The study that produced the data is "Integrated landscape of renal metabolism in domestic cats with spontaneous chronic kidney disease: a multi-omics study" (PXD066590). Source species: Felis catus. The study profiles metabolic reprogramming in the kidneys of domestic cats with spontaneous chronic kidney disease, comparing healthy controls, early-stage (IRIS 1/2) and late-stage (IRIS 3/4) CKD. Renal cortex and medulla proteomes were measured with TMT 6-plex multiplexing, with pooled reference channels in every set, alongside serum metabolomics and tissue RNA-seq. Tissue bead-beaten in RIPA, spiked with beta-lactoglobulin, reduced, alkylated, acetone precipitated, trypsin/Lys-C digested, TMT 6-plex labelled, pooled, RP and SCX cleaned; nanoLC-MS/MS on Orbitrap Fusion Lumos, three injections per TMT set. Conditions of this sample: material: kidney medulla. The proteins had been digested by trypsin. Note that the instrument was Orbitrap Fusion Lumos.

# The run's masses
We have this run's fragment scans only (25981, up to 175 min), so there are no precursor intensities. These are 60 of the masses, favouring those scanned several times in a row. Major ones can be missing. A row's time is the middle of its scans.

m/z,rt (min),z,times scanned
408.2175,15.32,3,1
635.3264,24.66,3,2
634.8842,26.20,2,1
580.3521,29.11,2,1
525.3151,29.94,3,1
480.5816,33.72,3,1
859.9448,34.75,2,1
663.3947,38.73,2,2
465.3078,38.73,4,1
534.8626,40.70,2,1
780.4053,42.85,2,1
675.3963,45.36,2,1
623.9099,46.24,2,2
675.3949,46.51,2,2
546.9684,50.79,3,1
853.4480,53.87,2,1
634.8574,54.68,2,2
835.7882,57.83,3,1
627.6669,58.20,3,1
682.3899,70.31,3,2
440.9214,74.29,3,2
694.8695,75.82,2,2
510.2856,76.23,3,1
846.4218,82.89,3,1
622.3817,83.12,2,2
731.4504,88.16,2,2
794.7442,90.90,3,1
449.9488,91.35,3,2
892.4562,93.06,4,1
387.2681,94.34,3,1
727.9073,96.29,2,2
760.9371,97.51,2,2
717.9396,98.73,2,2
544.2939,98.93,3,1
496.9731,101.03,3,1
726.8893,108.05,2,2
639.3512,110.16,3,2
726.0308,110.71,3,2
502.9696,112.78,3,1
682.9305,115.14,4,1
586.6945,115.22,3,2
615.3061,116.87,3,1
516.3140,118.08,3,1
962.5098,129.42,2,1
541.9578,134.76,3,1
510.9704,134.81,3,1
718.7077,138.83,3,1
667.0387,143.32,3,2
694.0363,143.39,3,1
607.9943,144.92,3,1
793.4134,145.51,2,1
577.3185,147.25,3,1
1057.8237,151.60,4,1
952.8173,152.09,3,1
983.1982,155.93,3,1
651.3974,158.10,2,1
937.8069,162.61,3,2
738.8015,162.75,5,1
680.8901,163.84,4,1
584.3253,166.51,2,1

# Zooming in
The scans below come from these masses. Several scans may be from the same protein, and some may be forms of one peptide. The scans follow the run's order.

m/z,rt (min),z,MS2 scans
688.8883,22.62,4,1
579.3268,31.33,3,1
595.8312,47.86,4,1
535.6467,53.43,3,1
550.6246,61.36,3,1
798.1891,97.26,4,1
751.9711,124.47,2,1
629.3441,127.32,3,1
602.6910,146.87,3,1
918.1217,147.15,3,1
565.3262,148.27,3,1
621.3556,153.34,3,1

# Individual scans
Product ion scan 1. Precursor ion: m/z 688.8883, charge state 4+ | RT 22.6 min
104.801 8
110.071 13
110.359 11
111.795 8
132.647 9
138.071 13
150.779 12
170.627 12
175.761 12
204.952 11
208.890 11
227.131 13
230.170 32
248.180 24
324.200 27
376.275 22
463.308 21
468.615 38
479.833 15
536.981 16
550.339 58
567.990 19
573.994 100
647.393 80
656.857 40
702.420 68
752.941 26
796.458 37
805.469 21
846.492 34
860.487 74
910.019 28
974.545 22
Peptide call: (+229.16)-K(+229.16)K(+229.16)PC(+57.02)SDTSQVEGTPSSK(+229.16)
Confidence: 0.99
Other possibilities: none
Identified fragments: cleaved tag at 230.170; y4²⁺ at 324.200; y1 at 376.275; y2 at 463.308; b6³⁺ at 468.615; y3 at 550.339; b9³⁺ at 573.994; y4 at 647.393; b6²⁺ at 702.420; b7²⁺ at 752.941; b8²⁺ at 796.458; y6 at 805.469; b9²⁺ at 860.487; b10²⁺ at 910.019; b11²⁺ at 974.545

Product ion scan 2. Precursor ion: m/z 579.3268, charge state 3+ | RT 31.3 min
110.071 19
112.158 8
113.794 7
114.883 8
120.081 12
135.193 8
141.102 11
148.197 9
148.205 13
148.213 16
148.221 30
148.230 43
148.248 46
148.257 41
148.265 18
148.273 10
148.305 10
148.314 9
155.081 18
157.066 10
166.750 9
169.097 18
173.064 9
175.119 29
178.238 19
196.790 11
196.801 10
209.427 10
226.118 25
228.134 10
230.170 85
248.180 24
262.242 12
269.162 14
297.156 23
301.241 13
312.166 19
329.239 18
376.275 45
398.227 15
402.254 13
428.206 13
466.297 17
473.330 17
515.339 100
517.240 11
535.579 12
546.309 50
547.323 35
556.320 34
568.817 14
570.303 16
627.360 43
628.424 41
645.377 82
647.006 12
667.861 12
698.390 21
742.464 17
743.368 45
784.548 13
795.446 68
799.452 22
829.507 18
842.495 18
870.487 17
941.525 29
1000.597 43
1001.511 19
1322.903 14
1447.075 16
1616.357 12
Peptide call: (+229.16)-NTTVPGAAPAAGVAPGR
Confidence: 0.99
Other possibilities: none
Identified fragments: y1 at 175.119; int. PGA at 226.118; int. AGV at 228.134; cleaved tag at 230.170; int. PGAA at 297.156; y3-NH3 at 312.166; y9²⁺ at 398.227; b3 at 546.309; y6 at 556.320; y7 at 627.360; b4 at 645.377; y8 at 698.390; y9 at 795.446; b6 at 799.452; a7 at 842.495; b7 at 870.487; b8 at 941.525

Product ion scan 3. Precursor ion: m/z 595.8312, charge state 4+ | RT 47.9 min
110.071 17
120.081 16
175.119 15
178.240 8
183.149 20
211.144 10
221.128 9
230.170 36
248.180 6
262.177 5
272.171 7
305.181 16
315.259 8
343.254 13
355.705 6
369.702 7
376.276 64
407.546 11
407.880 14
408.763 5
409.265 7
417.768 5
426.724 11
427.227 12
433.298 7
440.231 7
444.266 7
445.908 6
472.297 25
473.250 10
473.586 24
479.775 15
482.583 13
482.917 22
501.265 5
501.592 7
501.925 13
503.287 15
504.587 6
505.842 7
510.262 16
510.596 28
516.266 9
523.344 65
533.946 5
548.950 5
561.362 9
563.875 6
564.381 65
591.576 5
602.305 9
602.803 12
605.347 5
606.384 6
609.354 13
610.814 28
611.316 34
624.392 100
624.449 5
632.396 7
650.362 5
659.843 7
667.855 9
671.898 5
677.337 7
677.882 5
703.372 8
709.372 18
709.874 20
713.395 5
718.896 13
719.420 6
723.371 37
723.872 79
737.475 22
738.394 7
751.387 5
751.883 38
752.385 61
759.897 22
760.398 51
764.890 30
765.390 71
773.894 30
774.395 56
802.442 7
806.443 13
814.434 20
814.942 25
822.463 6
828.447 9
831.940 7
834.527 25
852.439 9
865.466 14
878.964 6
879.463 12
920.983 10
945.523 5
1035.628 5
Peptide call: (+229.16)-LEHENPRDPQTPLTFK(+229.16)
Confidence: 0.99
Other possibilities: none
Identified fragments: imm. H at 110.071; imm. F at 120.081; cleaved tag at 230.170; y2²⁺ at 262.177; b3²⁺ at 305.181; a1 at 315.259; b1 at 343.254; b4²⁺ at 369.702; y1 at 376.276; b8³⁺ at 407.546; b8³⁺ iso1 at 407.880; y5-H2O²⁺ at 408.763; y5²⁺ at 417.768; b5²⁺ at 426.724; b2 at 472.297; b10³⁺ at 482.583; b10³⁺ iso1 at 482.917; b11³⁺ at 516.266; y2 at 523.344; parent-NH3⁴⁺ at 591.576; b8-NH3²⁺ at 602.305; b8-NH3²⁺ iso1 at 602.803; y3-H2O at 606.384; b3 at 609.354; b8²⁺ at 610.814; b8²⁺ iso1 at 611.316; y3 at 624.392; b10²⁺ at 723.371; y4 at 737.475; b4 at 738.394; b11-H2O²⁺ at 764.890; b11²⁺ at 773.894; y5 at 834.527; b5 at 852.439; b13²⁺ at 878.964

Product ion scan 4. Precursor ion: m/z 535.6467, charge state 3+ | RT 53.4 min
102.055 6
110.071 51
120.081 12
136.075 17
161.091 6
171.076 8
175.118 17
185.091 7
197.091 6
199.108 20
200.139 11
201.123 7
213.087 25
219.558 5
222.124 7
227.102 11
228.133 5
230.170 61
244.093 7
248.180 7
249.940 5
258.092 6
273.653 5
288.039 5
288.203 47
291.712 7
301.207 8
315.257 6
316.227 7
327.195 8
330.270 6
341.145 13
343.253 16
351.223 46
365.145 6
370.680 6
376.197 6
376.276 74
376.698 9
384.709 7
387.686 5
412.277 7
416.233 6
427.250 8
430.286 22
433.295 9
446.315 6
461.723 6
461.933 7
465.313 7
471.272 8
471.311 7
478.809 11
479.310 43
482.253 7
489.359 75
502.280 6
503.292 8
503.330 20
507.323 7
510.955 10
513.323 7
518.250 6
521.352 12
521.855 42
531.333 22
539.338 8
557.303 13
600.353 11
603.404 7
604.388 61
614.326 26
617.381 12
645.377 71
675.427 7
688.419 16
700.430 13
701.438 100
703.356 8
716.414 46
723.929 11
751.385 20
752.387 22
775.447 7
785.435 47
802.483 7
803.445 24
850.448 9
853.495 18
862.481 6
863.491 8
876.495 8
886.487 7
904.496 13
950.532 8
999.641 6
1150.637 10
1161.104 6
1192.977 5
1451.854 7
Peptide call: (+229.16)-LSTNASTPDLK(+229.16)
Confidence: 0.99
Other possibilities: none
Identified fragments: int. PD-CO at 185.091; int. TP at 199.108; int. PD at 213.087; cleaved tag at 230.170; a1 at 315.257; b1 at 343.253; y4²⁺ at 351.223; y1 at 376.276; b2-H2O at 412.277; b2 at 430.286; y2 at 489.359; b3-H2O at 513.323; b3 at 531.333; y3 at 604.388; a4 at 617.381; b4 at 645.377; a5 at 688.419; y4 at 701.438; b5 at 716.414; a6 at 775.447; b6-H2O at 785.435; y5 at 802.483; b6 at 803.445; a7 at 876.495; b7-H2O at 886.487; b7 at 904.496

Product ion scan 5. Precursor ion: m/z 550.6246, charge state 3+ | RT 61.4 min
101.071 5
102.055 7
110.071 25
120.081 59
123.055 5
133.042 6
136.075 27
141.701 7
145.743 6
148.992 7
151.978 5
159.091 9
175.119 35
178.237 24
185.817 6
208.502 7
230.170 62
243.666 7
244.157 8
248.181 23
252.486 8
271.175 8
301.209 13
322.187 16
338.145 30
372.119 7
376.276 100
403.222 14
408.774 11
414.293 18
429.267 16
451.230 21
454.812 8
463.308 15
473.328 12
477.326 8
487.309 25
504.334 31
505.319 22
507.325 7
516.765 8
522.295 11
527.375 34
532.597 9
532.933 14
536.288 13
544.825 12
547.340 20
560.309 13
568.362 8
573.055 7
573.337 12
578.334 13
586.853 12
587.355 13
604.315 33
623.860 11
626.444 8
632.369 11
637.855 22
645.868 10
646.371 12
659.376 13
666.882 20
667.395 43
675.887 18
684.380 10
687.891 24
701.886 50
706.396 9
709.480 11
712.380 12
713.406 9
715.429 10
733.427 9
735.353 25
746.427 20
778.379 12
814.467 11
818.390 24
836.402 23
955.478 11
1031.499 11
Peptide call: (+229.16)-ASSEMTFYQK(+229.16)
Confidence: 0.99
Other possibilities: none
Identified fragments: imm. Q at 101.071; imm. E at 102.055; imm. F at 120.081; imm. Y at 136.075; cleaved tag at 230.170; y2-NH3²⁺ at 244.157; b1 at 301.209; y1 at 376.276; y2-NH3 at 487.309; y2 at 504.334; b4 at 604.315; y3 at 667.395; b5 at 735.353; y4 at 814.467; b6-H2O at 818.390; b6 at 836.402

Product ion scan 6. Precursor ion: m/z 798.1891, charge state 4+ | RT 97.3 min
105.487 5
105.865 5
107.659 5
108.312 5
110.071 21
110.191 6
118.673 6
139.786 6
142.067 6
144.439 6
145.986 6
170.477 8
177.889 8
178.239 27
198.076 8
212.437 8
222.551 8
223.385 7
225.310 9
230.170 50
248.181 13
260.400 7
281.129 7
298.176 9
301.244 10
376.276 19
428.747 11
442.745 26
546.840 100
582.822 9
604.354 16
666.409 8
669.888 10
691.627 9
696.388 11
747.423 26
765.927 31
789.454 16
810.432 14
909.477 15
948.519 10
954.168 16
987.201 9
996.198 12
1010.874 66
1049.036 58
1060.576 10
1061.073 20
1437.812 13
Peptide call: (+229.16)-VSATENSLAIRPTPAEDDSRNFLVK(+229.16) at M+1
Confidence: 0.90
Other possibilities: none
Identified fragments: cleaved tag at 230.170; a1 at 301.244; y1 at 376.276; y7²⁺ at 546.840; y8²⁺ at 604.354; y16³⁺ at 696.388; y12²⁺ at 810.432; y14²⁺ at 909.477; y24³⁺ at 954.168; b18²⁺ at 1049.036

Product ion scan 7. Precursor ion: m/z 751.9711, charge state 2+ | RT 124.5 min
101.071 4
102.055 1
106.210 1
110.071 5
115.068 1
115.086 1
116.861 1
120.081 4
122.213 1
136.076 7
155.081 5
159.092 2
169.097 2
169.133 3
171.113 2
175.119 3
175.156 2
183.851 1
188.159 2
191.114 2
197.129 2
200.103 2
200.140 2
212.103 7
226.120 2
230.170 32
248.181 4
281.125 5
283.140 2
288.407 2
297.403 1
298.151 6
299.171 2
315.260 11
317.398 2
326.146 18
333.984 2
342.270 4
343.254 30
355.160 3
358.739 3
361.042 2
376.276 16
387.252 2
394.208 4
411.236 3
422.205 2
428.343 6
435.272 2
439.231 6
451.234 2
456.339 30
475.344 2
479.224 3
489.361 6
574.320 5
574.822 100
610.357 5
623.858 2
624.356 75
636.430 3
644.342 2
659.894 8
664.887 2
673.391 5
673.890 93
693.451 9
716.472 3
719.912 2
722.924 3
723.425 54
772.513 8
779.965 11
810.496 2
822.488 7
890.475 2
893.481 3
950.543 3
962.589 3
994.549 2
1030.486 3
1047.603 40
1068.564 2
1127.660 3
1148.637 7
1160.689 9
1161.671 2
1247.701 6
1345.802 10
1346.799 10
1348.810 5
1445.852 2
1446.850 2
Peptide call: (+229.16)-LLPQEGFLK(+229.16)
Confidence: 0.99
Other possibilities: none
Identified fragments: imm. Q at 101.071; imm. E at 102.055; imm. F at 120.081; cleaved tag at 230.170; a1 at 315.260; b1 at 343.254; int. PQE at 355.160; y1 at 376.276; a2 at 428.343; b2 at 456.339; y2 at 489.361; y3 at 636.430; y4 at 693.451; b5 at 810.496; y5 at 822.488; y6 at 950.543; y7 at 1047.603; b8 at 1127.660; y8 at 1160.689

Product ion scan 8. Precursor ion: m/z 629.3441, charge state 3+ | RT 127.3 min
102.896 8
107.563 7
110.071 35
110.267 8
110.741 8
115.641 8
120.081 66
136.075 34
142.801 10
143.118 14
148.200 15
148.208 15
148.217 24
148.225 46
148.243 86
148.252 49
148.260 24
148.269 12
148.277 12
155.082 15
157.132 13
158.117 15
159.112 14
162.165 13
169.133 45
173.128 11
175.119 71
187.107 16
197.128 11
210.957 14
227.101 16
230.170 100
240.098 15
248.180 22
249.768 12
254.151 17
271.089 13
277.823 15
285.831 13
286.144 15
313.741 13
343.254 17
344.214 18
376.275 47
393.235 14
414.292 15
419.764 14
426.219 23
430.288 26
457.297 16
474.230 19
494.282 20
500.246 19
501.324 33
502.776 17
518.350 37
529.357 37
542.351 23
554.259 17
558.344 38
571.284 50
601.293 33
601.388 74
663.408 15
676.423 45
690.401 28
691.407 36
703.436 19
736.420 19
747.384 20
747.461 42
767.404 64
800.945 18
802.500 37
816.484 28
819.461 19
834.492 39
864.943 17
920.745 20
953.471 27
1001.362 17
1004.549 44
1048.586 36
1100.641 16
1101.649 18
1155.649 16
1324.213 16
Peptide call: (+229.16)-LSVFASVDAPVPPSDR
Confidence: 0.99
Other possibilities: none
Identified fragments: imm. F at 120.081; y1 at 175.119; cleaved tag at 230.170; y5²⁺ at 286.144; b1 at 343.254; b2 at 430.288; y4 at 474.230; b3 at 529.357; y5-NH3 at 554.259; y5 at 571.284; b4 at 676.423; b5 at 747.461; y7 at 767.404; b6-H2O at 816.484; b6 at 834.492; y9 at 953.471; b8 at 1048.586

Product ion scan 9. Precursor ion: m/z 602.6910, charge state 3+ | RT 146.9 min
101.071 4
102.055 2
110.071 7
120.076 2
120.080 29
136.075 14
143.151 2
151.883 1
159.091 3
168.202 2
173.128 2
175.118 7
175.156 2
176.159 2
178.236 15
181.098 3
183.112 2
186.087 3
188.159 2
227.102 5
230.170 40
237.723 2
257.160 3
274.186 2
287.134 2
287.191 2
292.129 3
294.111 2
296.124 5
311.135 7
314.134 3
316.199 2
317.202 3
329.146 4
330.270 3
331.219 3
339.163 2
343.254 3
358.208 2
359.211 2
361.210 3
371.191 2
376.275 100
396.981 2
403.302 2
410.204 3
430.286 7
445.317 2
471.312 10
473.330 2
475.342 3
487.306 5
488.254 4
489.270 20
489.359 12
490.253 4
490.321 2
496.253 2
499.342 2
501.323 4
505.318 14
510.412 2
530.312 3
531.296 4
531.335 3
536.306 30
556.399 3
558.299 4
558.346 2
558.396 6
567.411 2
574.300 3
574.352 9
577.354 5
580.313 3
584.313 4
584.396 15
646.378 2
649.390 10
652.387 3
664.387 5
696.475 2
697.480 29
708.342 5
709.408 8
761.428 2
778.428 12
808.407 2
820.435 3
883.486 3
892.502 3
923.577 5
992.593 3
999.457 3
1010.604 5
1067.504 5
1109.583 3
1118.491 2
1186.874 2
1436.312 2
Peptide call: (+229.16)-LQLLPESFIC(+57.02)K(+229.16)
Confidence: 0.99
Other possibilities: none
Identified fragments: imm. Q at 101.071; imm. E at 102.055; imm. F at 120.080; cleaved tag at 230.170; int. PES-H2O at 296.124; int. PES at 314.134; b1 at 343.254; y1 at 376.275; b2 at 471.312; y2 at 536.306; a3 at 556.399; b3 at 584.396; y3 at 649.390; b4 at 697.480; y5 at 883.486; b6 at 923.577; b7-H2O at 992.593; b7 at 1010.604; y7 at 1109.583

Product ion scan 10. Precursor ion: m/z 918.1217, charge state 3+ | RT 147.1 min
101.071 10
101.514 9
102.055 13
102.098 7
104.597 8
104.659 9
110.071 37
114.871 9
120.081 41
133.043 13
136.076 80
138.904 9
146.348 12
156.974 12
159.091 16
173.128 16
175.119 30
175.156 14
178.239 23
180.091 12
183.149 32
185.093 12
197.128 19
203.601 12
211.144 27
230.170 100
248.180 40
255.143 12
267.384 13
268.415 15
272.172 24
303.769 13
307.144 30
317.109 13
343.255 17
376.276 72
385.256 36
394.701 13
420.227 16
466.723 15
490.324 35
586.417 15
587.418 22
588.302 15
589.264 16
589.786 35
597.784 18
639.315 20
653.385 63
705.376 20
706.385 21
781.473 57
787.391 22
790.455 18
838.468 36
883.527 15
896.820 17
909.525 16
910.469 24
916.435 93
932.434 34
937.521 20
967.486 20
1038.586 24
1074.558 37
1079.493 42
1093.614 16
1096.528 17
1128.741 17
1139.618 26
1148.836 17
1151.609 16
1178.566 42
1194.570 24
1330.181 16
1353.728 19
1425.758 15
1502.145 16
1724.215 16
Peptide call: (+229.16)-LFYPC(+57.02)QESEETTEQPLWIPR
Confidence: 0.99
Other possibilities: none
Identified fragments: imm. Q at 101.071; imm. E at 102.055; imm. F at 120.081; imm. C(cam) at 133.043; imm. Y at 136.076; imm. W at 159.091; y1 at 175.119; cleaved tag at 230.170; y2-NH3 at 255.143; y2 at 272.172; b1 at 343.255; y3 at 385.256; b2 at 490.324; b3 at 653.385; y6 at 781.473; y7 at 909.525; b5 at 910.469; y9 at 1139.618

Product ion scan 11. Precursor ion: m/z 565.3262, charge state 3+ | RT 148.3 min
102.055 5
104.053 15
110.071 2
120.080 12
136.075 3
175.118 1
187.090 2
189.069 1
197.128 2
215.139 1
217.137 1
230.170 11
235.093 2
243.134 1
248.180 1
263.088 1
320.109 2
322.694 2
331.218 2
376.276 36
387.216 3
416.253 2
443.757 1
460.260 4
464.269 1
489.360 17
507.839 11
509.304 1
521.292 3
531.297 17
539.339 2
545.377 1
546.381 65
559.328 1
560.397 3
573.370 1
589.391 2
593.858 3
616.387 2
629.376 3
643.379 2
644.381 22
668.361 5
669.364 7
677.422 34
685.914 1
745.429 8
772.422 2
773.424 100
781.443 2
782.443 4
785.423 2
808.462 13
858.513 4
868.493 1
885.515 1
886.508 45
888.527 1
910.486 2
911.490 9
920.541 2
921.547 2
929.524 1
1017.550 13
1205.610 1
Peptide call: (+229.16)-TEALEIMMGLK(+229.16)
Confidence: 0.99
Other possibilities: none
Identified fragments: imm. E at 102.055; imm. M at 104.053; int. MG at 189.069; int. LE-CO at 215.139; cleaved tag at 230.170; int. MM-CO at 235.093; int. LE at 243.134; int. MM at 263.088; int. MMG at 320.109; b1 at 331.218; y1 at 376.276; b2 at 460.260; y2 at 489.360; b3 at 531.297; y3 at 546.381; parent-H2O³⁺ at 559.328; a4 at 616.387; b4 at 644.381; y4 at 677.422; a5 at 745.429; b5 at 773.424; y5 at 808.462; a6 at 858.513; b6-H2O at 868.493; b6 at 886.508; y6 at 921.547; b7 at 1017.550; b9 at 1205.610

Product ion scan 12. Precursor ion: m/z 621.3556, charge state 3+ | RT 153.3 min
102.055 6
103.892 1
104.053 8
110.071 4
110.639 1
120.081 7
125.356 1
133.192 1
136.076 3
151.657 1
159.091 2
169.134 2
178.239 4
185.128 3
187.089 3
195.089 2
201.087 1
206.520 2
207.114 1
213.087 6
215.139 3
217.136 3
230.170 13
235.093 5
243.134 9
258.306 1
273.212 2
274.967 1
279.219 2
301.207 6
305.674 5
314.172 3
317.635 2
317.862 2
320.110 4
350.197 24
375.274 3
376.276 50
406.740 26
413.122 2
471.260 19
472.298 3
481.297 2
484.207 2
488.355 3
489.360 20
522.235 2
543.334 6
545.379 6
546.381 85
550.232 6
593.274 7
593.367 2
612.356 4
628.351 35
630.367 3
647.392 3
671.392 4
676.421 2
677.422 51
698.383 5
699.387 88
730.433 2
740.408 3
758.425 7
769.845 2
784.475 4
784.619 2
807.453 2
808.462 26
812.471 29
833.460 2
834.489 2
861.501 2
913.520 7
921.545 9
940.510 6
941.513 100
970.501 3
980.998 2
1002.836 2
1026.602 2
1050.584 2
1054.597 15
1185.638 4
Against scan 11, this peptide measures about 168.09 Da heavier. Recurring here: scan 11's y1, y2, y3, y4, y5 and y6. Moved by the same mass: scan 11's b2 to 628.351 (b4 here), b3 to 699.387 (b5 here), b4 to 812.471 (b6 here), b5 to 941.513 (b7 here), b6 to 1054.597 (b8 here).
Peptide call: (+229.16)-APTEALEIMMGLK(+229.16)
Confidence: 0.99
Other possibilities: none
Identified fragments: imm. E at 102.055; imm. M at 104.053; int. AL at 185.128; int. EA at 201.087; int. LE-CO at 215.139; cleaved tag at 230.170; int. LE at 243.134; a1 at 273.212; b1 at 301.207; int. EAL at 314.172; int. MMG at 320.110; y1 at 376.276; b3-H2O at 481.297; y2 at 489.360; y3 at 546.381; b4 at 628.351; a5 at 671.392; y4 at 677.422; b5 at 699.387; a6 at 784.475; y5 at 808.462; b6 at 812.471; a7 at 913.520; y6 at 921.545; b7 at 941.513; a8 at 1026.602; y7 at 1050.584; b8 at 1054.597; b9 at 1185.638

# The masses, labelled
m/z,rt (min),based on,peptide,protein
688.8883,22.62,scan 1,(+229.16)-K(+229.16)K(+229.16)PC(+57.02)SDTSQVEGTPSSK(+229.16),MAP4
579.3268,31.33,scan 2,(+229.16)-NTTVPGAAPAAGVAPGR,MAP4
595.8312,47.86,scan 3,(+229.16)-LEHENPRDPQTPLTFK(+229.16),PITRM1
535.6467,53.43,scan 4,(+229.16)-LSTNASTPDLK(+229.16),MAP4
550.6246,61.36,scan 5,(+229.16)-ASSEMTFYQK(+229.16),OXA1L
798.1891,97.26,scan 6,(+229.16)-VSATENSLAIRPTPAEDDSRNFLVK(+229.16) at M+1,LIMA1
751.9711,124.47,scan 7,(+229.16)-LLPQEGFLK(+229.16),OXA1L
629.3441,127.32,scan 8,(+229.16)-LSVFASVDAPVPPSDR,PITRM1
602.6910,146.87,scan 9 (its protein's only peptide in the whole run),(+229.16)-LQLLPESFIC(+57.02)K(+229.16),FBXO7 (rests on one peptide)
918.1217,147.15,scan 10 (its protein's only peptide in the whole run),(+229.16)-LFYPC(+57.02)QESEETTEQPLWIPR,PAFAH2 (rests on one peptide)
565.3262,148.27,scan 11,(+229.16)-TEALEIMMGLK(+229.16),MAP4
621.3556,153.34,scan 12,(+229.16)-APTEALEIMMGLK(+229.16),MAP4

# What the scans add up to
- Scans 1, 2, 4, 11 and 12: 5 peptides of Microtubule-associated protein (MAP4, A0ABI8AQL9). These scans cover residues 64-80, 237-249, 855-871 and 906-916 of its 1134 residues.
- Scans 3 and 8: 2 peptides of Pitrilysin metalloproteinase 1 (PITRM1, A0ABI7Z466). These scans cover residues 182-197 and 958-973 of its 1038 residues.
- Scans 5 and 7: 2 peptides of Membrane insertase YidC/Oxa/ALB C-terminal domain-containing protein (OXA1L, A0ABI7XJ16). These scans cover residues 198-207 and 355-363 of its 436 residues.